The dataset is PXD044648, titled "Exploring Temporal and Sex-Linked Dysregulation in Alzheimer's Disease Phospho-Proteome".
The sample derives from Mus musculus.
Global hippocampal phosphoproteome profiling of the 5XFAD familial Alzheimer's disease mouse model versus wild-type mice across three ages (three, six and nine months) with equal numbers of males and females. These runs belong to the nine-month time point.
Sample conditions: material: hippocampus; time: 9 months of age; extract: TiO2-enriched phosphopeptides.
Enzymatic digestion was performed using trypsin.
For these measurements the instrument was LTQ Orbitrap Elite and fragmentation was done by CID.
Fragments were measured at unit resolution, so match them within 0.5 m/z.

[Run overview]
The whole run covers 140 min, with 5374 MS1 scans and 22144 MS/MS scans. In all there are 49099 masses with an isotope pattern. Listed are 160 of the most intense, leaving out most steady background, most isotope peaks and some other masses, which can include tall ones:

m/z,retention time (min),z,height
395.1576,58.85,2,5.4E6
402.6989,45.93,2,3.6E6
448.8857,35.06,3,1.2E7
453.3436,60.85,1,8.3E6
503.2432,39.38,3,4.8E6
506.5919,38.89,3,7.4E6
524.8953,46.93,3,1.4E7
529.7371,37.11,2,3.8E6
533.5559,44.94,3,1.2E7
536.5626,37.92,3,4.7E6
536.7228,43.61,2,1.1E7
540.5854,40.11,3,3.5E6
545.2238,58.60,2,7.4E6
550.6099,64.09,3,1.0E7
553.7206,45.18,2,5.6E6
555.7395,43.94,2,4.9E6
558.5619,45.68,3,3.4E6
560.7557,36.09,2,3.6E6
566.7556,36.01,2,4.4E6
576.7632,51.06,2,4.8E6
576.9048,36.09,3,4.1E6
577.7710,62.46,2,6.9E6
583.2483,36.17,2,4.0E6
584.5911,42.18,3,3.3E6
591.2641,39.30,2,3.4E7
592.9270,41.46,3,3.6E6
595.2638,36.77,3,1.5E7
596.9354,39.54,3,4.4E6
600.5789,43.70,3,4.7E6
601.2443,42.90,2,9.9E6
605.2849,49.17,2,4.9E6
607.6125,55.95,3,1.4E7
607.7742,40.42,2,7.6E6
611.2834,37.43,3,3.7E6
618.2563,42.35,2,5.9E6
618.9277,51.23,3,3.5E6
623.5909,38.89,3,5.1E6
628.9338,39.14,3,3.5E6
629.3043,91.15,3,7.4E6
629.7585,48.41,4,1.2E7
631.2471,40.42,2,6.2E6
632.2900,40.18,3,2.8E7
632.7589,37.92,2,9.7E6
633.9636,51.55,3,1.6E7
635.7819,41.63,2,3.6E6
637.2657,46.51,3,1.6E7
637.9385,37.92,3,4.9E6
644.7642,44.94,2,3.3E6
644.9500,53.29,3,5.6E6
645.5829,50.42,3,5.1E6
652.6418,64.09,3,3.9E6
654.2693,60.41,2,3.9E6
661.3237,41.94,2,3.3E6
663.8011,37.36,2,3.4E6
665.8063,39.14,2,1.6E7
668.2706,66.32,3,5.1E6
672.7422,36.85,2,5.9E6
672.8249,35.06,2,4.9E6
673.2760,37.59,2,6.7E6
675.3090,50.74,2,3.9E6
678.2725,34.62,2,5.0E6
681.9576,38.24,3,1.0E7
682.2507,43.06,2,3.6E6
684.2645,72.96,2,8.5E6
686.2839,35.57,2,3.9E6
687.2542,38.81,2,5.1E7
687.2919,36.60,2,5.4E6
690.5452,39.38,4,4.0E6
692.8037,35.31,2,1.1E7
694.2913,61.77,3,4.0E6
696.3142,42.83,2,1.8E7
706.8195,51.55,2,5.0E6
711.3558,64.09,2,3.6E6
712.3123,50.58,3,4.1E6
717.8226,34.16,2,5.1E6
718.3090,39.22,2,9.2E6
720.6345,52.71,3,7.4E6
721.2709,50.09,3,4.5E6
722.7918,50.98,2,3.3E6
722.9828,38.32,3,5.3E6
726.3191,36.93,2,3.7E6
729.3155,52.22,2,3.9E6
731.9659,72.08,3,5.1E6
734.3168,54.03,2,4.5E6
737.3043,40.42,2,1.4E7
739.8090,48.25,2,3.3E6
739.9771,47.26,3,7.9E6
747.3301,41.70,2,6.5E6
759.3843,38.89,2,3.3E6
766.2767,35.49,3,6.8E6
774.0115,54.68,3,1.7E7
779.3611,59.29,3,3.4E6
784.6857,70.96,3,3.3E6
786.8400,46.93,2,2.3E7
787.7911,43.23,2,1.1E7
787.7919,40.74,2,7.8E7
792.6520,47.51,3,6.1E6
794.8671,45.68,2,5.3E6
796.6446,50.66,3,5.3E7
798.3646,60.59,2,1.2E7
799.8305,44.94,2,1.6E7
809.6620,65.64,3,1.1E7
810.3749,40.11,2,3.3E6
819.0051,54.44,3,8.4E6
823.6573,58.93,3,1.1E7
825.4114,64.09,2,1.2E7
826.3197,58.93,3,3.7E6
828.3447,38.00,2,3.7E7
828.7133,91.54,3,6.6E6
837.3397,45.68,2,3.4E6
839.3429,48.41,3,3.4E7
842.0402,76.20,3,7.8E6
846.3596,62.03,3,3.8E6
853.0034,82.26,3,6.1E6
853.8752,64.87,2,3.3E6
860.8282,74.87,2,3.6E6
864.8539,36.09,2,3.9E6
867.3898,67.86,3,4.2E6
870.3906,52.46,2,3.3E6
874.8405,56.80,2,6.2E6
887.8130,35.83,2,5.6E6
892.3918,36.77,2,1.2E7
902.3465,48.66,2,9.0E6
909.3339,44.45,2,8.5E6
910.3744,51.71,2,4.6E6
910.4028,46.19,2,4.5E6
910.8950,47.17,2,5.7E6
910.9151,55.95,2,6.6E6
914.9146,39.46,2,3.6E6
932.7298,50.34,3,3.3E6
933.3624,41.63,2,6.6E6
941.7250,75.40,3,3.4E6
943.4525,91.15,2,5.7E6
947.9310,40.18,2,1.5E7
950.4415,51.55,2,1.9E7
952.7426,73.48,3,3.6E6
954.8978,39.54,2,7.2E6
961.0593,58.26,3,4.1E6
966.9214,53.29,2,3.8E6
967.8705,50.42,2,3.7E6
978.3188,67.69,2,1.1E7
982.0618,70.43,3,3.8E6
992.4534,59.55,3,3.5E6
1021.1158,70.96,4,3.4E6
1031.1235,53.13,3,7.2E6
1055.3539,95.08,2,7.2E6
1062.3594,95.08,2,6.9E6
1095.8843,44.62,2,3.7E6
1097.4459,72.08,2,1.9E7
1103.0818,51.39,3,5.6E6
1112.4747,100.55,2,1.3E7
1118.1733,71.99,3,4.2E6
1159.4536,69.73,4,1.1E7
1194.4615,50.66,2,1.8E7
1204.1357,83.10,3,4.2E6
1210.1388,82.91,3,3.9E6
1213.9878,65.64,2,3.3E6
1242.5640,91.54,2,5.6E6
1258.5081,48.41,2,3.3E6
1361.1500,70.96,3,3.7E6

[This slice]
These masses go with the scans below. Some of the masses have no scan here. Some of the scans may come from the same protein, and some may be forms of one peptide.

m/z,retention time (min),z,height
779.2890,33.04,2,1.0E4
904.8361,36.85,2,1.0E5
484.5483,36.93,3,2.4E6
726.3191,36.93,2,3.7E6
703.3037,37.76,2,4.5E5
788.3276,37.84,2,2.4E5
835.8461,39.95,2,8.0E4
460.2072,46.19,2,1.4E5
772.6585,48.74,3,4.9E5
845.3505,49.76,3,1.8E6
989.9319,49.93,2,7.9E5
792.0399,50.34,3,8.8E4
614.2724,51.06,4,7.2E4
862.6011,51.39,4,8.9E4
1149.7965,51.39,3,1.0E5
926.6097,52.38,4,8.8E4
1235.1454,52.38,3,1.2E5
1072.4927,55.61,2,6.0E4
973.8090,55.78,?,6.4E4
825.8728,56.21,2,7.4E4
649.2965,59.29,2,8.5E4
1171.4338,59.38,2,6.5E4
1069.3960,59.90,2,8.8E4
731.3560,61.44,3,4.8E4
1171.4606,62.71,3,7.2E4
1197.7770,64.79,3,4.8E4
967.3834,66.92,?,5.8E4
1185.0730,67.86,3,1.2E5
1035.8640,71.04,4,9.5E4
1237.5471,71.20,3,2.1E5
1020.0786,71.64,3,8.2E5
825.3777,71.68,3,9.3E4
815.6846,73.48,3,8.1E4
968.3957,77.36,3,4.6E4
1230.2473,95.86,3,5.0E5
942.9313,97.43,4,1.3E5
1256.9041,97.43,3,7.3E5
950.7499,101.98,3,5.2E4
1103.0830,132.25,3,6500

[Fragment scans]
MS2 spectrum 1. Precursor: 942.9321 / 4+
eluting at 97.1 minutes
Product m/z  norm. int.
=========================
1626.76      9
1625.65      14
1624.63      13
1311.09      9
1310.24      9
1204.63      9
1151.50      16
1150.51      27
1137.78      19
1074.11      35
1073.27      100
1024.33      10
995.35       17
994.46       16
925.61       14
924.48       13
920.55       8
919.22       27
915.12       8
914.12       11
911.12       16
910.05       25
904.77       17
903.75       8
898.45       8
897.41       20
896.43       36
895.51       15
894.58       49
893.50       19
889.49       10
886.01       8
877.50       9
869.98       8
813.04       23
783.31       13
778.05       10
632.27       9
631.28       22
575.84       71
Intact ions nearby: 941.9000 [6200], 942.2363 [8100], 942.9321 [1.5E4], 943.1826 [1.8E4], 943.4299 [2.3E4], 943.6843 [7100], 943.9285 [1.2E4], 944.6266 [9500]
Putative peptide: EGS(ph)LGDELLPLGYAEPEPQEGASAGAPSPTLELAS(ph)R
How sure: 25%
Runners-up: EGS(ph)LGDELLPLGYAEPEPQEGASAGAPS(ph)PTLELASR - 20%; EGSLGDELLPLGY(ph)AEPEPQEGASAGAPS(ph)PTLELASR - 5%
Source protein: BTB/POZ domain-containing protein KCTD12 (Kctd12, Q6WVG3), if the peptide is right
Fragments explained for the first candidate:
1150.51  y10
575.84  y10²⁺
1073.27  y21²⁺
1137.78  y22²⁺
994.46  b9
1204.63  b11
1624.63  b15
1310.24  b26²⁺
783.31  b8-H3PO4
896.43  b9-H3PO4
925.61  b18-H3PO4²⁺
1024.33  y20²⁺ or y21-H3PO4²⁺
897.41  b9-H3PO4 iso1
1151.50  y10 iso1
1625.65  b15 iso1

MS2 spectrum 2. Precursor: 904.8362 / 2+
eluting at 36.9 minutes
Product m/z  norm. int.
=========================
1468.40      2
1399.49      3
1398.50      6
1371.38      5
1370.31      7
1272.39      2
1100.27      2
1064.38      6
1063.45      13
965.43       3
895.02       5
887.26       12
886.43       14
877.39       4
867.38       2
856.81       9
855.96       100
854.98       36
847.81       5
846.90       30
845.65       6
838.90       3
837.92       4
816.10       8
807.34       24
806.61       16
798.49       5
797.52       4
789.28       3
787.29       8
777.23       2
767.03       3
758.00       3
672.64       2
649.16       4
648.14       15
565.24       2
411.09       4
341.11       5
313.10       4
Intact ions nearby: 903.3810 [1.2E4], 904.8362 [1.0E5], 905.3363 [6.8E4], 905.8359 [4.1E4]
Putative peptide: SRS(ph)PGT(ph)PAGEGSGS(ph)PPK
How sure: 55%
Runners-up: S(ph)RSPGT(ph)PAGEGSGS(ph)PPK - 15%; SRS(ph)PGT(ph)PAGEGS(ph)GSPPK - 10%
Source protein: Alpha-adducin (Add1, Q9QYC0)
Fragments explained for the first candidate:
341.11  y3
1063.45  y11
1398.50  y14
411.09  b3
1100.27  b10
1468.40  b14
877.39  y9-H2O
965.43  y11-H3PO4
313.10  b3-H3PO4
648.14  b6-H3PO4
816.10  b8-H3PO4
1370.31  b14-H3PO4
855.96  parent-H3PO4²⁺
649.16  b6-H3PO4 iso1
1064.38  y11 iso1
1371.38  b14-H3PO4 iso1
1399.49  y14 iso1

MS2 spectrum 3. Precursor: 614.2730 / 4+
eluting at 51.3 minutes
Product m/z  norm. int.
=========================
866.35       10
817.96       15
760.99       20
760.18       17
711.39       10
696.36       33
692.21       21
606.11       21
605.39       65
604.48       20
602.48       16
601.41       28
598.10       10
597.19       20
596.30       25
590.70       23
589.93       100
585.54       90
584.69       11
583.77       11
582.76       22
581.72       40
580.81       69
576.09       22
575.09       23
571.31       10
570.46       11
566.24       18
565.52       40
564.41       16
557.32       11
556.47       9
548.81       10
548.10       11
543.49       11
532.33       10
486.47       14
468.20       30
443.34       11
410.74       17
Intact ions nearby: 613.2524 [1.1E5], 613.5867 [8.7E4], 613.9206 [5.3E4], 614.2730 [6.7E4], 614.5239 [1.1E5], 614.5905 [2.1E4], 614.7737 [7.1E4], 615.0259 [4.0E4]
Putative peptide: LQHTGPADDGATRS(ph)PS(ph)IDSIQK
How sure: 35%
Runners-up: LQHTGPADDGATRS(ph)PSIDS(ph)IQK - 35%; LQHTGPADDGATRSPS(ph)IDS(ph)IQK - 10%; LQHTGPADDGAT(ph)RS(ph)PSIDSIQK - 10%
Source protein: Plakophilin-4 (Pkp4, Q68FH0)
Fragments explained for the first candidate:
696.36  y11²⁺
817.96  y14²⁺
410.74  b8²⁺
468.20  b9²⁺
532.33  b11²⁺
589.93  parent-H3PO4⁴⁺

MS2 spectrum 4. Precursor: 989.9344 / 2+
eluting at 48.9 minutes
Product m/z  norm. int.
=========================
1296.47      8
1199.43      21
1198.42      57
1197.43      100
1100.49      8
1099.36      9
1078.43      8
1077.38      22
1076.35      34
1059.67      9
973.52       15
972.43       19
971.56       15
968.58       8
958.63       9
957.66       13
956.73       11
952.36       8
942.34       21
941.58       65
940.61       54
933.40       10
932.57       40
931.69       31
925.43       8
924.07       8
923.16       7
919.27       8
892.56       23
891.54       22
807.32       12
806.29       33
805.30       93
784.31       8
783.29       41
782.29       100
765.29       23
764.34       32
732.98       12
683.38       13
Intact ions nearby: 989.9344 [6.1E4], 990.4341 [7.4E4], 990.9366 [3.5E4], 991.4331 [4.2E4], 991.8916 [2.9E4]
Putative peptide: SPPDQSAVPNT(ph)PPST(ph)PVK
How sure: 40%
Runners-up: SPPDQSAVPNT(ph)PPS(ph)TPVK - 20%
Source protein: Alpha-adducin (Add1, Q9QYC0), if the peptide is right
Fragments explained for the first candidate:
805.30  y7
1197.43  y10
1296.47  y11
683.38  b7
782.29  b8
1099.36  y10-H3PO4
764.34  b8-H2O
1076.35  b11-H3PO4
940.61  parent-H3PO4²⁺
783.29  b8 iso1
806.29  y7 iso1
1077.38  b11-H3PO4 iso1
1198.42  y10 iso1

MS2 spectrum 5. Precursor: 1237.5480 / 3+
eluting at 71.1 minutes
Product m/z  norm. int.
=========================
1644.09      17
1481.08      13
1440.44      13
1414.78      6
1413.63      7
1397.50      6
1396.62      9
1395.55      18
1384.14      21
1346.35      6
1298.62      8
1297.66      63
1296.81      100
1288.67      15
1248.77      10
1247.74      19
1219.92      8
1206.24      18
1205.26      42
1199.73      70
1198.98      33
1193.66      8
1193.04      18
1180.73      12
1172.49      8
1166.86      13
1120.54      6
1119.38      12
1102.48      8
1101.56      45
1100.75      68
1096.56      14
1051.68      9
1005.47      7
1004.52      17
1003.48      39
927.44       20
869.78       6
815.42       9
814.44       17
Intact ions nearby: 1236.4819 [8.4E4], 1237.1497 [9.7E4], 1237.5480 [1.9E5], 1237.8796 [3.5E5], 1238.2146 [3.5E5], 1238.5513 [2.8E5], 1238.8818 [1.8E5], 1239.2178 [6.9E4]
Putative peptide: EKS(ph)PPDQSAVPNT(ph)PPST(ph)PVKLEEDLPQEPTSR
How sure: 55%
Runners-up: EKS(ph)PPDQSAVPNT(ph)PPS(ph)TPVKLEEDLPQEPTSR - 20%; EKSPPDQS(ph)AVPNT(ph)PPST(ph)PVKLEEDLPQEPTSR - 5%
Source protein: Alpha-adducin (Add1, Q9QYC0)
Fragments explained for the first candidate:
814.44  y7
927.44  y8
869.78  y15²⁺
1003.48  y17²⁺
1296.81  y22²⁺
1346.35  y23²⁺
1644.09  y29²⁺
1119.38  b10
1395.55  y12-H2O
1198.98  y21-H3PO4²⁺
1051.68  y19-H3PO4²⁺ or y18²⁺
1100.75  y19²⁺ or b20-H3PO4²⁺
1247.74  y22-H3PO4²⁺ or y21²⁺
1205.26  parent-H3PO4³⁺
815.42  y7 iso1
1120.54  b10 iso1
1396.62  y12-H2O iso1

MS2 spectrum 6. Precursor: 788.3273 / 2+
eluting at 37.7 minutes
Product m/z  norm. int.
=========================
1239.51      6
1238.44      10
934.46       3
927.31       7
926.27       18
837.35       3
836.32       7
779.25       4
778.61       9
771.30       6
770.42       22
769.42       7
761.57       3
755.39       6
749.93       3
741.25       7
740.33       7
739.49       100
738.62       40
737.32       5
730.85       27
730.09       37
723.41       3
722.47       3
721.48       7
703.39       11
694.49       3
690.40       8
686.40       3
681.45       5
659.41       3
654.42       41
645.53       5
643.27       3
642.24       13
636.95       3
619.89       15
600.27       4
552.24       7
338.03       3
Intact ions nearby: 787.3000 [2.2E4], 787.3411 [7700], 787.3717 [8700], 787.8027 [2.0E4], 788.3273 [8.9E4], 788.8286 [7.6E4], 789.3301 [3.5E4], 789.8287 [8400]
Putative peptide: VAS(ph)PSQGQVGSSS(ph)PK
How sure: 70%
Runners-up: VAS(ph)PSQGQVGSS(ph)SPK - 15%; VAS(ph)PSQGQVGS(ph)SSPK - 10%
Source protein: Plakophilin-4 (Pkp4, Q68FH0)
Fragments explained for the first candidate:
642.24  y6
741.25  y7
926.27  y9
1238.44  y12
619.89  y12²⁺
703.39  y13²⁺
338.03  b3
934.46  b9
654.42  y13-H3PO4²⁺
552.24  b6-H3PO4
737.32  b8-H3PO4
836.32  b9-H3PO4
739.49  parent-H3PO4²⁺
779.25  parent-H2O²⁺
837.35  b9-H3PO4 iso1
927.31  y9 iso1
1239.51  y12 iso1

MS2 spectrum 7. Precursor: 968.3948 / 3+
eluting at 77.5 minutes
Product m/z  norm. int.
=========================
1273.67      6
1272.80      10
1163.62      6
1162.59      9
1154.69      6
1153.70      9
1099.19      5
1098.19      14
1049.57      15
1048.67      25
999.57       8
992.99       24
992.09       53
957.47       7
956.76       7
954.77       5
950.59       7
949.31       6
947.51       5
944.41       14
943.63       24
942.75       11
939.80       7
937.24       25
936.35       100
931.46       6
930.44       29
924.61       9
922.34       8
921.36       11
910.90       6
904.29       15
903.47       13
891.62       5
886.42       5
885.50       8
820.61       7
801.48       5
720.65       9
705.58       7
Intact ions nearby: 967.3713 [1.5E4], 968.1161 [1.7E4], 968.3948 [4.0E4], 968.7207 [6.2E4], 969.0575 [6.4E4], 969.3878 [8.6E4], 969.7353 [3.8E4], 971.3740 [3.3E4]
Putative peptide: SSGQGYEVIPDDFDAASLDHEPC(cam)AS(ph)R
How sure: 65%
Runners-up: SSGQGYEVIPDDFDAAS(ph)LDHEPC(cam)ASR - 25%
Source protein: Frmpd3 (Frmpd3, A0A3G0YW97)
Fragments explained for the first candidate:
936.35  y7
943.63  y16²⁺
992.09  y17²⁺
1048.67  y18²⁺
1098.19  y19²⁺
1162.59  y20²⁺
921.36  b9
999.57  y18-H3PO4²⁺
903.47  b9-H2O
1153.70  y20-H2O²⁺ or y10-H3PO4
1272.80  y22²⁺ or b24-H2O²⁺
937.24  y7 iso1

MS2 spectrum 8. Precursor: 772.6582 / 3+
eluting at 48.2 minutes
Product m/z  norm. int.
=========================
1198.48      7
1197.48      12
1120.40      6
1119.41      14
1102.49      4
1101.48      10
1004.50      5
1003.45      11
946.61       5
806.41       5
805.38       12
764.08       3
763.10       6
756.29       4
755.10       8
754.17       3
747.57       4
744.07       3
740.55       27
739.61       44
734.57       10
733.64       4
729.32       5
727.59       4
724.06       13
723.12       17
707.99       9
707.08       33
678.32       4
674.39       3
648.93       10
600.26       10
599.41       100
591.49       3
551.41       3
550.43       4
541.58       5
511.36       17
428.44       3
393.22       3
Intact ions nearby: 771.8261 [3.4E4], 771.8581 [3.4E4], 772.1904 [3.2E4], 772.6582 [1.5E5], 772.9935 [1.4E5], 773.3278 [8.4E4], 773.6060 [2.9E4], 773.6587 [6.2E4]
Putative peptide: EKS(ph)PPDQSAVPNT(ph)PPST(ph)PVK
How sure: 55%
Runners-up: EKS(ph)PPDQSAVPNT(ph)PPS(ph)TPVK - 25%
Source protein: Alpha-adducin (Add1, Q9QYC0), if the peptide is right
Fragments explained for the first candidate:
805.38  y7
1197.48  y10
599.41  y10²⁺
648.93  y11²⁺
946.61  y17²⁺
1119.41  b10
550.43  y10-H3PO4²⁺
1003.45  b9-NH3
1101.48  b10-H2O
511.36  b10-H3PO4²⁺
707.08  b13-H3PO4²⁺
739.61  parent-H3PO4³⁺
806.41  y7 iso1
1004.50  b9-NH3 iso1
1102.49  b10-H2O iso1
1120.40  b10 iso1

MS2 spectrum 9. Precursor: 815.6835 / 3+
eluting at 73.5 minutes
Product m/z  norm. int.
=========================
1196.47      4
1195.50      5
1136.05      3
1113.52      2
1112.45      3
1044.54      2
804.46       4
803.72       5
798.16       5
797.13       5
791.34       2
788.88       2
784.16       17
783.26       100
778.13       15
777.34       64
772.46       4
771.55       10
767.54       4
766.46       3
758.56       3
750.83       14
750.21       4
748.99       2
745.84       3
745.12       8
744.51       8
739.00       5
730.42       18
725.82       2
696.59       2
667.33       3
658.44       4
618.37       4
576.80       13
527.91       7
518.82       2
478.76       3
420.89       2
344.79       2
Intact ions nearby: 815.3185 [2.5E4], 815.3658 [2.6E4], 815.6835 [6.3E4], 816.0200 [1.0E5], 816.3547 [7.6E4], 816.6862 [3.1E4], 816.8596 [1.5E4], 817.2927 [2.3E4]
Putative peptide: DGWNQNHFIT(ph)PVS(ph)TLERDR
How sure: 45%
Runners-up: DGWNQNHFIT(ph)PVST(ph)LERDR - 40%
Source protein: Plakophilin-4 (Pkp4, Q68FH0)
Fragments explained for the first candidate:
344.79  y5²⁺
478.76  y7²⁺
576.80  y9²⁺
667.33  y10²⁺
777.34  y18³⁺
1112.45  b9
1136.05  b18²⁺
527.91  y9-H3PO4²⁺
618.37  y10-H3PO4²⁺
1195.50  b10-H3PO4
771.55  y6-H2O or y18-H2O³⁺
783.26  parent-H3PO4³⁺
1113.52  b9 iso1
1196.47  b10-H3PO4 iso1

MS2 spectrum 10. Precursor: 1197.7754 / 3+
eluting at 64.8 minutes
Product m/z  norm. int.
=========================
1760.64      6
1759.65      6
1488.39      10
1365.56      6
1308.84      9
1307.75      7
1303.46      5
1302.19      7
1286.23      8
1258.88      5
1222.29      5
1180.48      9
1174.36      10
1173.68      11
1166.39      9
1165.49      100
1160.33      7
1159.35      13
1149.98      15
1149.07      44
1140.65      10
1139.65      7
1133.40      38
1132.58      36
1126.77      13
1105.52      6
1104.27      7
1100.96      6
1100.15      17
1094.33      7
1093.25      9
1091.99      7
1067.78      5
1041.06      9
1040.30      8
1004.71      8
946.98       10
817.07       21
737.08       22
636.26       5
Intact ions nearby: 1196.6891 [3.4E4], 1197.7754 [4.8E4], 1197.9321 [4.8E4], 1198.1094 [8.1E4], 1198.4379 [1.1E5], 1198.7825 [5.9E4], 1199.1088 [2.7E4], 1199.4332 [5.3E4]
Putative peptide: VPT(ph)EEEDGS(ph)S(ph)LEADMEC(cam)PNQRPTESSDVDK
How sure: 70%
Runners-up: -
Source protein: Heat shock protein 105 kDa (Hsph1, Q61699), if the peptide is right
Peaks accounted for:
1133.40  y10
817.07  y14²⁺
946.98  y16²⁺
1004.71  y17²⁺
1040.30  y18²⁺
1132.58  y28³⁺
636.26  b5
1104.27  b9
1286.23  b11-H3PO4
1258.88  b21-H3PO4²⁺
737.08  y13²⁺ or y19³⁺
1100.15  b18-H2O²⁺ or y28-H3PO4³⁺
1126.77  y28-H2O³⁺ or y28-NH3³⁺
1165.49  parent-H3PO4³⁺

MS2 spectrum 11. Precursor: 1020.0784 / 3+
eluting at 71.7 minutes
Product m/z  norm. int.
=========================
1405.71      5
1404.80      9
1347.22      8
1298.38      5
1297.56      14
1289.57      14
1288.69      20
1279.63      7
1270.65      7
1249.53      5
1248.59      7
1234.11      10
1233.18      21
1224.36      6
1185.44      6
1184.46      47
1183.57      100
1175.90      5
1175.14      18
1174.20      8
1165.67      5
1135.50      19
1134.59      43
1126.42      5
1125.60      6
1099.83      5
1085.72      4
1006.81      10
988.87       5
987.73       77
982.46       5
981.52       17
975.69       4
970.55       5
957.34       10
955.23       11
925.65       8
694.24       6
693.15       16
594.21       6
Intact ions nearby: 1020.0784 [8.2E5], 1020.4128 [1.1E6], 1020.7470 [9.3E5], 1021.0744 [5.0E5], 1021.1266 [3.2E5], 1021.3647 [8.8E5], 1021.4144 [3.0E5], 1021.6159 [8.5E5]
Putative peptide: YSDVEVPAS(ph)VTGHSFASDGDSGTC(cam)S(ph)PLR
How sure: 20%
Runners-up: YSDVEVPASVTGHSFAS(ph)DGDSGTC(cam)S(ph)PLR - 15%; YSDVEVPASVTGHSFASDGDS(ph)GTC(cam)S(ph)PLR - 15%; YSDVEVPASVTGHS(ph)FASDGDSGTC(cam)S(ph)PLR - 15%
Source protein: Alpha-adducin (Add1, Q9QYC0), if the peptide is right
Fragments explained for the first candidate:
957.34  y8
1183.57  y22²⁺
1233.18  y23²⁺
1297.56  y24²⁺
1347.22  y25²⁺
1404.80  y26²⁺
594.21  b5
693.15  b6
1006.81  y19-H2O²⁺
1248.59  y24-H3PO4²⁺
1134.59  y22-H3PO4²⁺ or y21²⁺
1288.69  b25-H3PO4²⁺ or y24-H2O²⁺
987.73  parent-H3PO4³⁺

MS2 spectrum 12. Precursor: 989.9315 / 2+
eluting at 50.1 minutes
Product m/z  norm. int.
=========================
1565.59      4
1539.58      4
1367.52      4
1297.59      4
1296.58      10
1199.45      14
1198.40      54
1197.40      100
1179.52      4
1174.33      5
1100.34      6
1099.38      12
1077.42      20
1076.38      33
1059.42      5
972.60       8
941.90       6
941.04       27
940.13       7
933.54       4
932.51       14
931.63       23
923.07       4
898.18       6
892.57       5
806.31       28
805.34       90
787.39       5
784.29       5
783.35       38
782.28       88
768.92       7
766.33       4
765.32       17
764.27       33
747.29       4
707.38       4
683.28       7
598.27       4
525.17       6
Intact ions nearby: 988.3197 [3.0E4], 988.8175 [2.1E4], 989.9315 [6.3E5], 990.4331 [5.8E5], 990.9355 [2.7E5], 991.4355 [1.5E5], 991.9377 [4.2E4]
Putative peptide: SPPDQSAVPNT(ph)PPST(ph)PVK
How sure: 60%
Runners-up: SPPDQSAVPNT(ph)PPS(ph)TPVK - 30%
Source protein: Alpha-adducin (Add1, Q9QYC0)
Fragments explained for the first candidate:
805.34  y7
1197.40  y10
1296.58  y11
1367.52  y12
525.17  b5
683.28  b7
782.28  b8
1174.33  b11
707.38  y7-H3PO4
787.39  y7-H2O
1099.38  y10-H3PO4
1179.52  y10-H2O
1565.59  y14-NH3
764.27  b8-H2O
1076.38  b11-H3PO4
941.04  parent-H3PO4²⁺
783.35  b8 iso1
806.31  y7 iso1
1077.42  b11-H3PO4 iso1
1198.40  y10 iso1
1297.59  y11 iso1

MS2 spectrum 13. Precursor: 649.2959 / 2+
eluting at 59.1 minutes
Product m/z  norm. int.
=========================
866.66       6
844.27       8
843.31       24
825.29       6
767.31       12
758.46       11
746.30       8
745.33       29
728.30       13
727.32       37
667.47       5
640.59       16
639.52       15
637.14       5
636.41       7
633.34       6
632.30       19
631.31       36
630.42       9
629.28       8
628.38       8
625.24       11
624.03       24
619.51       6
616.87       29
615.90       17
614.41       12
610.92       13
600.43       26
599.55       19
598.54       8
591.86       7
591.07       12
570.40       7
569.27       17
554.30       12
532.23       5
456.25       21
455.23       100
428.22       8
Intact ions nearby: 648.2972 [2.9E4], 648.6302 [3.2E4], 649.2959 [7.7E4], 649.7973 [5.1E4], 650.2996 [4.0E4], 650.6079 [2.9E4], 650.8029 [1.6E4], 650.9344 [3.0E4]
Putative peptide: GS(ph)SDGFIVPPNK
How sure: 50%
Runners-up: GSS(ph)DGFIVPPNK - 40%
Source protein: Adhesion G protein-coupled receptor L3 (Adgrl3, Q80TS3)
Fragments explained for the first candidate:
455.23  y4
554.30  y5
667.47  y6
631.31  b6
843.31  b8
745.33  b8-H3PO4
825.29  b8-H2O
600.43  parent-H3PO4²⁺
640.59  parent-H2O²⁺
456.25  y4 iso1
632.30  b6 iso1
746.30  b8-H3PO4 iso1
844.27  b8 iso1

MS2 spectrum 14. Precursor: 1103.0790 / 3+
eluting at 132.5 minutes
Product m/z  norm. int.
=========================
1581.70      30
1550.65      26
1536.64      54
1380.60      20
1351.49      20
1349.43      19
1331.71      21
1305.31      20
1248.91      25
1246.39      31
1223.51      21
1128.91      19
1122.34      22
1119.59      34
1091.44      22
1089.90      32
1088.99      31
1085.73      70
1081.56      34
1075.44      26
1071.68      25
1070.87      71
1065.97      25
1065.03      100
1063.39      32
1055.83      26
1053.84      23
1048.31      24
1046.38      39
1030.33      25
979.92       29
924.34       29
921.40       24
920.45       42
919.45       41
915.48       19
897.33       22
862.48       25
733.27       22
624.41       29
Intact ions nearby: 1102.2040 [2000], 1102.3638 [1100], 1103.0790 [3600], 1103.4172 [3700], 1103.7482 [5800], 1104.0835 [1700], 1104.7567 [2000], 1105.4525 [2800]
Putative peptide: EGS(ph)SEKDEGEQEEEEGETEAEGEGEEAEAK
How sure: 45%
Runners-up: EGSS(ph)EKDEGEQEEEEGETEAEGEGEEAEAK - 45%
Source protein: Neurofilament medium polypeptide (Nefm, P08553)
Fragments explained for the first candidate:
733.27  y7
862.48  y8
919.45  y9
1048.31  y10
1119.59  y11
1349.43  y13
897.33  y17²⁺
915.48  b16²⁺
979.92  b17²⁺
1223.51  b22²⁺
1331.71  y13-H2O
924.34  b8-H2O
1046.38  b19-H3PO4²⁺
1081.56  b20-H3PO4²⁺
1536.64  b28-H2O²⁺
1070.87  parent-H3PO4³⁺

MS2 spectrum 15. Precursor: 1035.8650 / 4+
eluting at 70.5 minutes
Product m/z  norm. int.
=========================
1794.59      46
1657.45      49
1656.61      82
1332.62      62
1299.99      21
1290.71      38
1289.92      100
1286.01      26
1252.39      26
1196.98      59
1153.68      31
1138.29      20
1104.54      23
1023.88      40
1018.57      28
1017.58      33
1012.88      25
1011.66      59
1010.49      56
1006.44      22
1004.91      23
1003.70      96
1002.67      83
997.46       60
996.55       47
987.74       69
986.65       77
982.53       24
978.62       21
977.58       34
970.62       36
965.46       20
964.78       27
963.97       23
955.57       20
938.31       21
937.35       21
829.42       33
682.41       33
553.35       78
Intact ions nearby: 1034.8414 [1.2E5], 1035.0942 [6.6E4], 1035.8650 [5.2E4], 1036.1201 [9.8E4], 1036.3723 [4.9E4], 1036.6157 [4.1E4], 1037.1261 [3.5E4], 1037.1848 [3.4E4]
Putative peptide: KEDS(ph)DEDEDEEDEDDSDEDEDDEEEDEFEPPIVK
How sure: 40%
Runners-up: KEDSDEDEDEEDEDDS(ph)DEDEDDEEEDEFEPPIVK - 15%
Source protein: Nucleolin (Ncl, P09405), if the peptide is right
Fragments explained for the first candidate:
553.35  y5
682.41  y6
829.42  y7
938.31  b15²⁺
1656.61  b27²⁺
1794.59  b29²⁺
1011.66  parent-H3PO4⁴⁺

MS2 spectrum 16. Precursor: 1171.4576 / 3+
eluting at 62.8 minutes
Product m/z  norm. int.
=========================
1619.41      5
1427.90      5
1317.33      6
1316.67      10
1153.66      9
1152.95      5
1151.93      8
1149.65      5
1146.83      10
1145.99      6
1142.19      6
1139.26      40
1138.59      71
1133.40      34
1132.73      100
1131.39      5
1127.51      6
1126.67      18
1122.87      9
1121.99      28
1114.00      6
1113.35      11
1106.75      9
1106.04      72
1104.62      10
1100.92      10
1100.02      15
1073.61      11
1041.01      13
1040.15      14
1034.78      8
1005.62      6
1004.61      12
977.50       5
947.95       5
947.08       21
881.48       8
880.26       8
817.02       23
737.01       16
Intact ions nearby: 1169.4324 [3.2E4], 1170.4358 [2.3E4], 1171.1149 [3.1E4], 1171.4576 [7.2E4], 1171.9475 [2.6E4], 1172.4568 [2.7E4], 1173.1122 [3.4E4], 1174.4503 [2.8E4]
Putative peptide: VPT(ph)EEEDGSS(ph)LEADMEC(cam)PNQRPTESSDVDK picked at isotope +1
How sure: 50%
Runners-up: VPTEEEDGS(ph)S(ph)LEADMEC(cam)PNQRPTESSDVDK picked at isotope +1 - 25%; VPT(ph)EEEDGS(ph)SLEADMEC(cam)PNQRPTESSDVDK picked at isotope +1 - 20%
Source protein: Heat shock protein 105 kDa (Hsph1, Q61699)
Fragments explained for the first candidate:
977.50  y9
1133.40  y10
817.02  y14²⁺
947.08  y16²⁺
1004.61  y17²⁺
1040.15  y18²⁺
1104.62  y19²⁺
1106.04  y28³⁺
1619.41  b14
1151.93  y20-H2O²⁺
880.26  y8 or b7
1316.67  y23²⁺ or b22²⁺
1138.59  parent-H3PO4³⁺

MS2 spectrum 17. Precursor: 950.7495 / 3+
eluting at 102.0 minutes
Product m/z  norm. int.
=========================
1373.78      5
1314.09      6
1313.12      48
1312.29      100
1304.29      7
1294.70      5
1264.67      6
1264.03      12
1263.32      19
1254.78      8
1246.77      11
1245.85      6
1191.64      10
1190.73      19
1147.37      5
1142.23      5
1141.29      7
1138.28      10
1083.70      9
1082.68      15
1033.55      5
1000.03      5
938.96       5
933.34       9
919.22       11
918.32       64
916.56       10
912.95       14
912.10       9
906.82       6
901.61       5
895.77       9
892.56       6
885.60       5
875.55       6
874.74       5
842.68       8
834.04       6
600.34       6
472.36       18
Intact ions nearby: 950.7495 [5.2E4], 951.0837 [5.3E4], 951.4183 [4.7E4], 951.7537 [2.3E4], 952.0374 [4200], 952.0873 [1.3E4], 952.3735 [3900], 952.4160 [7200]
Putative peptide: NIDQSEFEGFS(ph)FVNS(ph)EFLKPEVK
How sure: 80%
Runners-up: NIDQS(ph)EFEGFS(ph)FVNSEFLKPEVK - 5%
Source protein: Isoform Beta-II of Protein kinase C beta type (Prkcb, P68404-2)
Fragments explained for the first candidate:
472.36  y4
600.34  y5
1082.68  y17²⁺
1147.37  y18²⁺
1190.73  y19²⁺
1312.29  y21²⁺
912.95  y22³⁺
895.77  y15-H3PO4²⁺
1000.03  y16-H2O²⁺
1033.55  y17-H3PO4²⁺
1263.32  y21-H3PO4²⁺
1141.29  b19-H3PO4²⁺
842.68  y13²⁺ or y21-H3PO4³⁺
918.32  parent-H3PO4³⁺

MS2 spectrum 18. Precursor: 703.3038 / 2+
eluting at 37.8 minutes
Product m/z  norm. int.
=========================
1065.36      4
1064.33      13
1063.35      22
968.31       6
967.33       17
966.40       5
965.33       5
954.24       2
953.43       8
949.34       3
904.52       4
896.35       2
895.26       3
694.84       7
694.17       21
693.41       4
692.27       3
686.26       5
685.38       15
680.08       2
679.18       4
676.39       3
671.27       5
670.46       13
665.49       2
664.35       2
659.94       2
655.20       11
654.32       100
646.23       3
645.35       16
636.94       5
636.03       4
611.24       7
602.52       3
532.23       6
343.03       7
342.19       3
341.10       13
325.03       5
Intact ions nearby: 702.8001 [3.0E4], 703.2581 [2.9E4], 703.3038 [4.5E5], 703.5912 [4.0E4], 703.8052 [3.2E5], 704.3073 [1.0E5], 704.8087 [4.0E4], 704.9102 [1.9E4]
Putative peptide: SPGTPAGEGSGS(ph)PPK
How sure: 60%
Runners-up: SPGTPAGEGS(ph)GSPPK - 40%
Source protein: Alpha-adducin (Add1, Q9QYC0)
Fragments explained for the first candidate:
341.10  y3
895.26  y9
1063.35  y11
532.23  y11²⁺
343.03  b4
1065.36  b12
692.27  y7-NH3
949.34  y10-NH3
965.33  y11-H3PO4
325.03  b4-H2O
679.18  b8-H2O
967.33  b12-H3PO4
654.32  parent-H3PO4²⁺
694.17  parent-H2O²⁺
680.08  b8-H2O iso1
968.31  b12-H3PO4 iso1

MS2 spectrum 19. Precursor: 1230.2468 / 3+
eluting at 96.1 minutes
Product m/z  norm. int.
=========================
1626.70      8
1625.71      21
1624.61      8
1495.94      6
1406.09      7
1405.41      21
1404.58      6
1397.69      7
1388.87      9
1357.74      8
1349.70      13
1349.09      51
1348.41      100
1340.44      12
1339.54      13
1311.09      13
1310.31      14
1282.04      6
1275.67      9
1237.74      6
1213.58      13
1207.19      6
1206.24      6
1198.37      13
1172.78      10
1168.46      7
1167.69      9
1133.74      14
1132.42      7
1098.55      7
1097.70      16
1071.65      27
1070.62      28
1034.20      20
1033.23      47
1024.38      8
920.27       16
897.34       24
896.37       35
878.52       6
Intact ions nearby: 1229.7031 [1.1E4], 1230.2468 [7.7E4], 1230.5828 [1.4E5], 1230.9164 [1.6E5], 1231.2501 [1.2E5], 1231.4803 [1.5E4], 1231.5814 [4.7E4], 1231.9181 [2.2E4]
Putative peptide: EGS(ph)LGDELLPLGYAEPEPQEGASAGAPSPTLELASR
How sure: 55%
Runners-up: -
Source protein: BTB/POZ domain-containing protein KCTD12 (Kctd12, Q6WVG3), if the peptide is right
Peaks accounted for:
1070.62  y10
1198.37  y12
920.27  y19²⁺
1033.23  y21²⁺
1097.70  y22²⁺
1348.41  y27²⁺
1404.58  y28²⁺
1624.61  b15
1310.31  b26²⁺
896.37  b9-H3PO4
1397.69  b14-H3PO4
1349.70  b27-H2O²⁺
897.34  b9-H3PO4 iso1

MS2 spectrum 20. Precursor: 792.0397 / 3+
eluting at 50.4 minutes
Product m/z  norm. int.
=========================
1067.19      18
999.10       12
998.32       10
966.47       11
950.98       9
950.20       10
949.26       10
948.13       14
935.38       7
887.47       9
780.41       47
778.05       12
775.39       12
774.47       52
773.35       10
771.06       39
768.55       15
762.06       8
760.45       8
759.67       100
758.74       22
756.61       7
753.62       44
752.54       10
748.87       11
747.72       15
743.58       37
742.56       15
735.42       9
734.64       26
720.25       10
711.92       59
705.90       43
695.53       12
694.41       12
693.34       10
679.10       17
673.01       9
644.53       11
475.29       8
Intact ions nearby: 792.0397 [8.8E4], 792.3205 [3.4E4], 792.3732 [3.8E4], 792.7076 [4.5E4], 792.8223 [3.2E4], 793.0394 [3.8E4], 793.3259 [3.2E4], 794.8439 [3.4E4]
Putative peptide: LQHTGPADDGATRS(ph)PSIDSIQK
How sure: 75%
Runners-up: LQHTGPADDGAT(ph)RSPSIDSIQK - 10%
Source protein: Plakophilin-4 (Pkp4, Q68FH0)
Fragments explained for the first candidate:
475.29  y4
887.47  y8
720.25  y13²⁺
778.05  y14²⁺
948.13  y18²⁺
998.32  y19²⁺
1067.19  y20²⁺
711.92  y20³⁺
935.38  b9
773.35  y7-NH3
695.53  b14-H3PO4²⁺
759.67  parent-H3PO4³⁺

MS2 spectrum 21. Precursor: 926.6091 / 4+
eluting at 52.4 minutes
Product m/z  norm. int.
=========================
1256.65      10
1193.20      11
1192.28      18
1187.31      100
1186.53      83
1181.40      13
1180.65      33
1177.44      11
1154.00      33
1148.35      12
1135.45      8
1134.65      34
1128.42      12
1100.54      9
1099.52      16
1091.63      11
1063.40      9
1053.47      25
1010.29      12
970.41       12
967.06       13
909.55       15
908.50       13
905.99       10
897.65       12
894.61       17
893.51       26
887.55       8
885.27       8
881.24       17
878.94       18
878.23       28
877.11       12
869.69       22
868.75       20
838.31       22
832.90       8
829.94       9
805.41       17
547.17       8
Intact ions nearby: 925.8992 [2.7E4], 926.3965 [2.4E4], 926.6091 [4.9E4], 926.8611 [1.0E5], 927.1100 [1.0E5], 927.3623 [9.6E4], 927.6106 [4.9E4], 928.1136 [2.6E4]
Putative peptide: S(ph)PEAKEEEEEGEKEEEEEGQEEEEEEDEGVK
How sure: 90%
Runners-up: -
Source protein: Neurofilament medium polypeptide (Nefm, P08553)
Peaks accounted for:
547.17  y5
805.41  y7
1063.40  y9
905.99  b15²⁺
970.41  b16²⁺
1099.52  b18²⁺
1256.65  b21²⁺
838.31  b21³⁺
881.24  b22³⁺
1010.29  b25³⁺
1134.65  b28³⁺
1186.53  b30³⁺
1192.28  b20²⁺ or y10

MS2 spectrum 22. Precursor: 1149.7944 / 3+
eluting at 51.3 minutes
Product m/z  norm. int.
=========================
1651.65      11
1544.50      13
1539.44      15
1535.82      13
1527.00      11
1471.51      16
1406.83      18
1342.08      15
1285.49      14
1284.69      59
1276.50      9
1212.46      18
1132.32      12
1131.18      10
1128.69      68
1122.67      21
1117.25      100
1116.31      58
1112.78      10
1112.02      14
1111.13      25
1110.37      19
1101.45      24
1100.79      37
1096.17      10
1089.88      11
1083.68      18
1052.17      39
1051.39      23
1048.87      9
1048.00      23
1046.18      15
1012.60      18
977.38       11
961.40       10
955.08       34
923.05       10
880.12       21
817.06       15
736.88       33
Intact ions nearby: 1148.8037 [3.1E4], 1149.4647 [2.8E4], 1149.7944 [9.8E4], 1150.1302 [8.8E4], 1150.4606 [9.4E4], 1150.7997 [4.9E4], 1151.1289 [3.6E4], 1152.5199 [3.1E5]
Putative peptide: VPT(ph)EEEDGSSLEADM(ox)EC(cam)PNQRPTESSDVDK
How sure: 98%
Runners-up: -
Source protein: Heat shock protein 105 kDa (Hsph1, Q61699)
Peaks accounted for:
977.38  y9
736.88  y13²⁺
955.08  y16²⁺
1012.60  y17²⁺
1048.00  y18²⁺
1212.46  y21²⁺
1342.08  y24²⁺
1406.83  y25²⁺
1471.51  y26²⁺
1111.13  b10
1539.44  b14
880.12  y8 or b7
1284.69  y23²⁺ or b22²⁺
1544.50  b28-H3PO4²⁺ or b27²⁺
1117.25  parent-H3PO4³⁺
1112.02  b10 iso1

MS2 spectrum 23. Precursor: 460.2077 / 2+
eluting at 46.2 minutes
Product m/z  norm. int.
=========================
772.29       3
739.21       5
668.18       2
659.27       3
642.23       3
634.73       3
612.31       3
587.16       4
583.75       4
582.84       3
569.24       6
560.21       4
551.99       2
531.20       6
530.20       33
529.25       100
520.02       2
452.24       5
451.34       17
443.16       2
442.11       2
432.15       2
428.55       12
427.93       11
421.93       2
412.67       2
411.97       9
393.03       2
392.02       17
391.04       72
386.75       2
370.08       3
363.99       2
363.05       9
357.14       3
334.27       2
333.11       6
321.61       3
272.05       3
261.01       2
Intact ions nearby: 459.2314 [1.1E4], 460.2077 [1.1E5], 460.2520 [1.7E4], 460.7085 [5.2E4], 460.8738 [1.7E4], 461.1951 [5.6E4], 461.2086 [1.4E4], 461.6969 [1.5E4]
Putative peptide: FY(ph)PVSAR
How sure: 99%
Runners-up: -
Source protein: V-type proton ATPase subunit S1 (Atp6ap1, Q9R1Q9)
Peaks accounted for:
333.11  y3
529.25  y5
772.29  y6
386.75  y6²⁺
391.04  b2
587.16  b4
569.24  b4-H2O
363.05  a2
451.34  parent-H2O²⁺
392.02  b2 iso1
530.20  y5 iso1

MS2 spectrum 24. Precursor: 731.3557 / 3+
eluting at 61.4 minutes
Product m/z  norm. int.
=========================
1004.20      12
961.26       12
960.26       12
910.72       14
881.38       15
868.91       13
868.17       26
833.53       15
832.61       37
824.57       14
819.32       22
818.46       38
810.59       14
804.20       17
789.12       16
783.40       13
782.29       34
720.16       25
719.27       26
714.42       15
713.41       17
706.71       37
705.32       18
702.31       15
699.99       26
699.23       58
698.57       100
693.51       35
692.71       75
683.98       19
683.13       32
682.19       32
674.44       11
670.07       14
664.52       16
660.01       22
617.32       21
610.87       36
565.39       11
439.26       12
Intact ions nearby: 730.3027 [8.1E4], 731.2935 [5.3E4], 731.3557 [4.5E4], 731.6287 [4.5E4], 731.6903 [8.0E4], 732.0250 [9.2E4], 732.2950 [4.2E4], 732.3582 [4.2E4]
Putative peptide: SPSGGAAGPLLT(ph)PSQSLDGSRR picked at isotope +1
How sure: 20%
Runners-up: SPSGGAAGPLLTPSQS(ph)LDGSRR picked at isotope +1 - 15%; SPSGGAAGPLLTPS(ph)QSLDGSRR picked at isotope +1 - 10%
Source protein: BTB/POZ domain-containing protein KCTD12 (Kctd12, Q6WVG3), if the peptide is right
Fragments explained for the first candidate:
699.23  y12²⁺
804.20  y14²⁺
832.61  y15²⁺
868.17  y16²⁺
1004.20  y20²⁺
702.31  y21³⁺
682.19  b9
439.26  b6-H2O
960.26  b21-H3PO4²⁺ or y19²⁺
698.57  parent-H3PO4³⁺

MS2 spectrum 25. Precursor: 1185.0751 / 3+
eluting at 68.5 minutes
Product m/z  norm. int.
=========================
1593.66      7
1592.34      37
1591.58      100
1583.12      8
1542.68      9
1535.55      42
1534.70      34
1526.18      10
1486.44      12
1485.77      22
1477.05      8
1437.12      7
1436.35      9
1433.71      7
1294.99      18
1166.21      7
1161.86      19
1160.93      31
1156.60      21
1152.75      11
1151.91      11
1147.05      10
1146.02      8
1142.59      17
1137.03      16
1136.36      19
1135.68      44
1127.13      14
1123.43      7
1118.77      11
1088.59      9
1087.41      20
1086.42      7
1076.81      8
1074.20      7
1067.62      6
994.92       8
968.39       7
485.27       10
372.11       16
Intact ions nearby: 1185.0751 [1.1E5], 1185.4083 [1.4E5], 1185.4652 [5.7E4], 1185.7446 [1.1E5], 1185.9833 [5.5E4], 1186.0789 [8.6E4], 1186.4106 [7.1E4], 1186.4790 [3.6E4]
Putative peptide: EVEEDS(ph)EDEEMSEDEDDS(ph)S(ph)GEEEVVIPQK
How sure: 30%
Runners-up: EVEEDS(ph)EDEEMS(ph)EDEDDSS(ph)GEEEVVIPQK - 25%; EVEEDS(ph)EDEEMS(ph)EDEDDS(ph)SGEEEVVIPQK - 15%; EVEEDSEDEEMS(ph)EDEDDS(ph)S(ph)GEEEVVIPQK - 10%
Source protein: Nucleolin (Ncl, P09405)
Fragments explained for the first candidate:
372.11  y3
485.27  y4
968.39  y16²⁺
1076.81  y18²⁺
1591.58  b26²⁺
1593.66  y14-H3PO4
1067.62  y18-H2O²⁺
1486.44  b25-H3PO4²⁺
1526.18  b25-H2O²⁺
1542.68  b26-H3PO4²⁺
1436.35  b24-H3PO4²⁺ or b23²⁺

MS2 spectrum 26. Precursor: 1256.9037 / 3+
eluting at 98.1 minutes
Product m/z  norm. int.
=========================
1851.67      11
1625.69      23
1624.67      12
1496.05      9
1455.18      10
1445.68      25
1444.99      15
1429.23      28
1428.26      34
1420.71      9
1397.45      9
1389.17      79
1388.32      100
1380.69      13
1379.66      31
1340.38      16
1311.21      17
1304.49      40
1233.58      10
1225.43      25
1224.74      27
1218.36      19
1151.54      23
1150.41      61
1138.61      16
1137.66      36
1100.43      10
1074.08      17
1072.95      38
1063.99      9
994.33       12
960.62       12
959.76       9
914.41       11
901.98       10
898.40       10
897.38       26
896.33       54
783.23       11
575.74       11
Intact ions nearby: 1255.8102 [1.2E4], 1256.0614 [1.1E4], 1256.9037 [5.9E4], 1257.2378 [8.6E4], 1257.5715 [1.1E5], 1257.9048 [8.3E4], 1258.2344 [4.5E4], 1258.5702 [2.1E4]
Putative peptide: EGS(ph)LGDELLPLGYAEPEPQEGASAGAPSPTLELAS(ph)R
How sure: 25%
Runners-up: EGS(ph)LGDELLPLGYAEPEPQEGASAGAPS(ph)PTLELASR - 25%
Source protein: BTB/POZ domain-containing protein KCTD12 (Kctd12, Q6WVG3), if the peptide is right
Fragments explained for the first candidate:
1150.41  y10
575.74  y10²⁺
959.76  y19²⁺
1072.95  y21²⁺
1137.66  y22²⁺
1388.32  y27²⁺
1444.99  y28²⁺
994.33  b9
1624.67  b15
1063.99  y21-H2O²⁺
896.33  b9-H3PO4
1225.43  b25-H3PO4²⁺
1233.58  a12
783.23  b8-H3PO4 or y16²⁺
1224.74  parent-H3PO4³⁺
897.38  b9-H3PO4 iso1
1151.54  y10 iso1

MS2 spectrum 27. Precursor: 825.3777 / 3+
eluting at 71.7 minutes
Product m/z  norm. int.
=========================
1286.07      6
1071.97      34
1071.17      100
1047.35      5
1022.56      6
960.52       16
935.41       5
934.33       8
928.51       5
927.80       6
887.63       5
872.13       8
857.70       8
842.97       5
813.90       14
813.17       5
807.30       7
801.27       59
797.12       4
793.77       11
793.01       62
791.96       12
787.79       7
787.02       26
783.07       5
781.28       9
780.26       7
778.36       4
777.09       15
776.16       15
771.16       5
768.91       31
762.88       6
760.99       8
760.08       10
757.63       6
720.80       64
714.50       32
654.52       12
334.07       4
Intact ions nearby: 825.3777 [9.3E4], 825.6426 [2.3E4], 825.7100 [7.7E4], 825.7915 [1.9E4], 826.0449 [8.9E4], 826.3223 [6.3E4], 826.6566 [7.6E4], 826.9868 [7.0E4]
Putative peptide: GLYPGSSKPS(ph)PIYISSYSS(ph)PAR
How sure: 65%
Runners-up: GLYPGSSKPS(ph)PIYISSYS(ph)SPAR - 10%
Source protein: Plakophilin-4 (Pkp4, Q68FH0), if the peptide is right
Fragments explained for the first candidate:
760.08  y6
934.33  y8
1047.35  y9
842.97  y14²⁺
1071.17  y19²⁺
768.91  y20³⁺
334.07  b3
887.63  b9
771.16  b14²⁺
714.50  b13²⁺ or y19³⁺
857.70  b16²⁺ or y15-H3PO4²⁺
793.01  parent-H3PO4³⁺
935.41  y8 iso1

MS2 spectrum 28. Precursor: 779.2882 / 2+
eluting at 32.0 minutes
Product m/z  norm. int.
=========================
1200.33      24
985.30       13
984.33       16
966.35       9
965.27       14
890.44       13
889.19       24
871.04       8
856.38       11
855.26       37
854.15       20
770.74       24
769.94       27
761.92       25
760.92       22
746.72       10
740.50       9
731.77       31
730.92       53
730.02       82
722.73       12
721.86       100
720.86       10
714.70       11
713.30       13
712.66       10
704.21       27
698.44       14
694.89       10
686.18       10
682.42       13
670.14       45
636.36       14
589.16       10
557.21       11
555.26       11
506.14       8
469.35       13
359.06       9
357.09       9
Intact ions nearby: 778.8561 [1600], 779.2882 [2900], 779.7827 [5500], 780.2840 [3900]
Putative peptide: GDDASEEGQNGSS(ph)PK
How sure: 70%
Runners-up: GDDASEEGQNGS(ph)SPK - 20%
Source protein: Alpha-adducin (Add1, Q9QYC0)
Fragments explained for the first candidate:
555.26  y5
854.15  y8
359.06  b4
704.21  b7
889.19  b9
965.27  y9-H2O
686.18  b7-H2O
871.04  b9-H2O
557.21  b6-H2O or y10²⁺
730.02  parent-H3PO4²⁺
966.35  y9-H2O iso1

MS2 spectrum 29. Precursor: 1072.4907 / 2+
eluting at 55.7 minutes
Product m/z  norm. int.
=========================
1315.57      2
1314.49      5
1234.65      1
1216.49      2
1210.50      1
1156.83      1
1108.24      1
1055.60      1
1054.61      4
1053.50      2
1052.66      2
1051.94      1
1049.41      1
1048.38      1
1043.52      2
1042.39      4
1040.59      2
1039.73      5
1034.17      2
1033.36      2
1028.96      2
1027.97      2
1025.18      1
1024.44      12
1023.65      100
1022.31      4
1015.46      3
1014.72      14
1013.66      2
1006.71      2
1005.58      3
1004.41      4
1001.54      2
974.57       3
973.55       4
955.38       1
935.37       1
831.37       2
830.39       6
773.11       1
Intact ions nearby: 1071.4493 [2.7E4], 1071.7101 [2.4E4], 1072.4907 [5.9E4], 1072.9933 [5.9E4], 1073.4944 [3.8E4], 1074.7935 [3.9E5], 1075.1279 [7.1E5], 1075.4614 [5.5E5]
Putative peptide: HRDGGEALVS(ph)PDGTVTEAPR
How sure: 90%
Runners-up: -
Source protein: Putative adenosylhomocysteinase 3 (Ahcyl2, Q68FL4)
Peaks accounted for:
830.39  y8
1042.39  y10
1314.49  b12
1004.41  b10-H3PO4
1216.49  b12-H3PO4
1023.65  parent-H3PO4²⁺
831.37  y8 iso1
1005.58  b10-H3PO4 iso1
1043.52  y10 iso1
1315.57  b12 iso1

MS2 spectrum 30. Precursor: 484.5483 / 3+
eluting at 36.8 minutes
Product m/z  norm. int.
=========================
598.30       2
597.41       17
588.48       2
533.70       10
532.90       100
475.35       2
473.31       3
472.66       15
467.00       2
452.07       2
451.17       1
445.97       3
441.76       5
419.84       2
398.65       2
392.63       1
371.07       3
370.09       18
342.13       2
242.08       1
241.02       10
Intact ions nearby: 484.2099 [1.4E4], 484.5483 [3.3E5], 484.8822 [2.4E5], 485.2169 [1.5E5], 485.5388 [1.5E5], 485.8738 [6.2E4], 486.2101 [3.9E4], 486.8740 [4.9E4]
Putative peptide: EEEPEAEKS(ph)PVK
How sure: 90%
Runners-up: -
Source protein: Neurofilament medium polypeptide (Nefm, P08553)
Peaks accounted for:
532.90  y9²⁺
597.41  y10²⁺
441.76  y11³⁺
475.35  y8-H2O²⁺
588.48  y10-H2O²⁺
241.02  b2-H2O
370.09  b3-H2O
371.07  b3-H2O iso1

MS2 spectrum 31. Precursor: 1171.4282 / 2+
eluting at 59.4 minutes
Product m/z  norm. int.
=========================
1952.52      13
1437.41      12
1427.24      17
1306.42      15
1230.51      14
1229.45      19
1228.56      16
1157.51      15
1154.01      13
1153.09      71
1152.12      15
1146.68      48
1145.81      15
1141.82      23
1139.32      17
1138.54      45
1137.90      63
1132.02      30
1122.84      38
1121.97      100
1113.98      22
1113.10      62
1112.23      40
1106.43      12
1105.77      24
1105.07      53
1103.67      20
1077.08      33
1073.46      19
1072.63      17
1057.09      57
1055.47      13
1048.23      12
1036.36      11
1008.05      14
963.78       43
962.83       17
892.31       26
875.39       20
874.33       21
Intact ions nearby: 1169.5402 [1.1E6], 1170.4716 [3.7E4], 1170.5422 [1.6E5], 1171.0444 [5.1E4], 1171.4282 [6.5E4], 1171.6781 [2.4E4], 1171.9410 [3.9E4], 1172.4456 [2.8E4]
Putative peptide: TQC(cam)PAFAEMSC(cam)S(ph)PC(cam)GTSDQK
How sure: 75%
Runners-up: TQC(cam)PAFAEMS(ph)C(cam)SPC(cam)GTSDQK - 10%
Source protein: HECT domain E3 ubiquitin protein ligase 4 (Hectd4, E9Q2E4)
Fragments explained for the first candidate:
892.31  y8
1306.42  y11
1437.41  y12
1057.09  y18²⁺
1036.36  b9
874.33  y8-H2O
1008.05  y18-H3PO4²⁺
1106.43  b10-NH3
1952.52  b17 or y17
1121.97  parent-H3PO4²⁺

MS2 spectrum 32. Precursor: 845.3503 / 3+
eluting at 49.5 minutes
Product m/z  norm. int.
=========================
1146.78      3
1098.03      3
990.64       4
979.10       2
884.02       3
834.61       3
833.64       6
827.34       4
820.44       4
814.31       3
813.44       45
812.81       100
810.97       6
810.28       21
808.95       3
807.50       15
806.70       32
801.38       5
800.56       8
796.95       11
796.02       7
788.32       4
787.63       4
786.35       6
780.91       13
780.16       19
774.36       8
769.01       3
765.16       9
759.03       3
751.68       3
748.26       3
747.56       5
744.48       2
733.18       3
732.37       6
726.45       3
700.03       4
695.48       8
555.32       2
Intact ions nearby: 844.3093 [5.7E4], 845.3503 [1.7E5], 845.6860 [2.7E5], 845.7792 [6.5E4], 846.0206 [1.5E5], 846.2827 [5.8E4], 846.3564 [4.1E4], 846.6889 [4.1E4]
Putative peptide: LQHTGPADDGATRS(ph)PS(ph)IDS(ph)IQK
How sure: 60%
Runners-up: LQHTGPADDGAT(ph)RS(ph)PSIDS(ph)IQK - 15%; LQHTGPADDGAT(ph)RSPS(ph)IDS(ph)IQK - 5%
Source protein: Plakophilin-4 (Pkp4, Q68FH0)
Fragments explained for the first candidate:
555.32  y4
800.56  y13²⁺
820.44  b8
796.95  b21³⁺
808.95  y14-H3PO4²⁺
979.10  y18-H3PO4²⁺
1098.03  y20-H3PO4²⁺
695.48  b14-H3PO4²⁺
827.34  b16-H3PO4²⁺
884.02  b17-H3PO4²⁺
765.16  y20³⁺ or y6-H2O
812.81  parent-H3PO4³⁺

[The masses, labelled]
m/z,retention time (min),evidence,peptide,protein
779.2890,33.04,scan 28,GDDASEEGQNGSS(ph)PK (site uncertain),Add1
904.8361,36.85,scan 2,SRS(ph)PGT(ph)PAGEGSGS(ph)PPK (site uncertain),Add1
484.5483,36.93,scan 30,EEEPEAEKS(ph)PVK,Nefm
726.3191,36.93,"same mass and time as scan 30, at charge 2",EEEPEAEKS(ph)PVK,Nefm
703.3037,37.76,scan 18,SPGTPAGEGSGS(ph)PPK (site uncertain),Add1
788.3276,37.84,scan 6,VAS(ph)PSQGQVGSSS(ph)PK (site uncertain),Pkp4
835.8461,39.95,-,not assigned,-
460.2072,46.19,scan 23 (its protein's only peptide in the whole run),FY(ph)PVSAR,Atp6ap1 (rests on one peptide)
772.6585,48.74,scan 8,EKS(ph)PPDQSAVPNT(ph)PPST(ph)PVK (uncertain),"Add1, if the peptide is right"
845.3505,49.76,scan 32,LQHTGPADDGATRS(ph)PS(ph)IDS(ph)IQK (site uncertain),Pkp4
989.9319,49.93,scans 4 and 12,SPPDQSAVPNT(ph)PPST(ph)PVK (site uncertain),Add1
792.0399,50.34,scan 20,LQHTGPADDGATRS(ph)PSIDSIQK (site uncertain),Pkp4
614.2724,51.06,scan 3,LQHTGPADDGATRS(ph)PS(ph)IDSIQK (site uncertain),Pkp4
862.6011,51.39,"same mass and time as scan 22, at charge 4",VPT(ph)EEEDGSSLEADM(ox)EC(cam)PNQRPTESSDVDK,Hsph1
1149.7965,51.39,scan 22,VPT(ph)EEEDGSSLEADM(ox)EC(cam)PNQRPTESSDVDK,Hsph1
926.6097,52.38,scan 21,S(ph)PEAKEEEEEGEKEEEEEGQEEEEEEDEGVK,Nefm
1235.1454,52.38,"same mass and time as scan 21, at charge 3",S(ph)PEAKEEEEEGEKEEEEEGQEEEEEEDEGVK,Nefm
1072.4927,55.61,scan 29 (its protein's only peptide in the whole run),HRDGGEALVS(ph)PDGTVTEAPR,Ahcyl2 (rests on one peptide)
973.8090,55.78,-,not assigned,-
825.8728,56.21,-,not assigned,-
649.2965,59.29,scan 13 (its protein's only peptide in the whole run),GS(ph)SDGFIVPPNK (site uncertain),Adgrl3 (rests on one peptide)
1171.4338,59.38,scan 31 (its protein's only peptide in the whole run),TQC(cam)PAFAEMSC(cam)S(ph)PC(cam)GTSDQK (site uncertain),Hectd4 (rests on one peptide)
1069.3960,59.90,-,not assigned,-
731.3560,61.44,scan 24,SPSGGAAGPLLT(ph)PSQSLDGSRR picked at isotope +1 (only a guess),"Kctd12, if the peptide is right"
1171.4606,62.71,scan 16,VPT(ph)EEEDGSS(ph)LEADMEC(cam)PNQRPTESSDVDK picked at isotope +1 (site uncertain),Hsph1
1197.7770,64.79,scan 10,VPT(ph)EEEDGS(ph)S(ph)LEADMEC(cam)PNQRPTESSDVDK (uncertain),"Hsph1, if the peptide is right"
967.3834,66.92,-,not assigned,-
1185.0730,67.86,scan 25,EVEEDS(ph)EDEEMSEDEDDS(ph)S(ph)GEEEVVIPQK (site uncertain),Ncl
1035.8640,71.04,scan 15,KEDS(ph)DEDEDEEDEDDSDEDEDDEEEDEFEPPIVK (only a guess),"Ncl, if the peptide is right"
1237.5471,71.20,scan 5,EKS(ph)PPDQSAVPNT(ph)PPST(ph)PVKLEEDLPQEPTSR (site uncertain),Add1
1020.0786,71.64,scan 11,YSDVEVPAS(ph)VTGHSFASDGDSGTC(cam)S(ph)PLR (only a guess),"Add1, if the peptide is right"
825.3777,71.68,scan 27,GLYPGSSKPS(ph)PIYISSYSS(ph)PAR (uncertain),"Pkp4, if the peptide is right"
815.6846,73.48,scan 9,DGWNQNHFIT(ph)PVS(ph)TLERDR (site uncertain),Pkp4
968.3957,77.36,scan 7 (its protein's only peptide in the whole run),SSGQGYEVIPDDFDAASLDHEPC(cam)AS(ph)R (site uncertain),Frmpd3 (rests on one peptide)
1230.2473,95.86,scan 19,EGS(ph)LGDELLPLGYAEPEPQEGASAGAPSPTLELASR (uncertain),"Kctd12, if the peptide is right"
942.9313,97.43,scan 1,EGS(ph)LGDELLPLGYAEPEPQEGASAGAPSPTLELAS(ph)R (only a guess),"Kctd12, if the peptide is right"
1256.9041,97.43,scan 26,EGS(ph)LGDELLPLGYAEPEPQEGASAGAPSPTLELAS(ph)R (only a guess),"Kctd12, if the peptide is right"
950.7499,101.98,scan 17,NIDQSEFEGFS(ph)FVNS(ph)EFLKPEVK (site uncertain),Prkcb
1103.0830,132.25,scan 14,EGS(ph)SEKDEGEQEEEEGETEAEGEGEEAEAK (site uncertain),Nefm

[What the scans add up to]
- Scans 2, 5, 12, 18 and 28: 5 peptides of Alpha-adducin (Add1, Q9QYC0). These scans cover residues 353-369, 453-467 and 598-629 of its 735 residues. Scans 4, 8 and 11 may belong here too.
- Scans 3, 6, 9, 20 and 32: 3 peptides of Plakophilin-4 (Pkp4, Q68FH0). These scans cover residues 324-338, 496-517 and 1003-1021 of its 1190 residues. Scan 27 may belong here too.
- Scans 14, 21 and 30: 3 peptides of Neurofilament medium polypeptide (Nefm, P08553). These scans cover residues 494-536 and 548-577 of its 848 residues.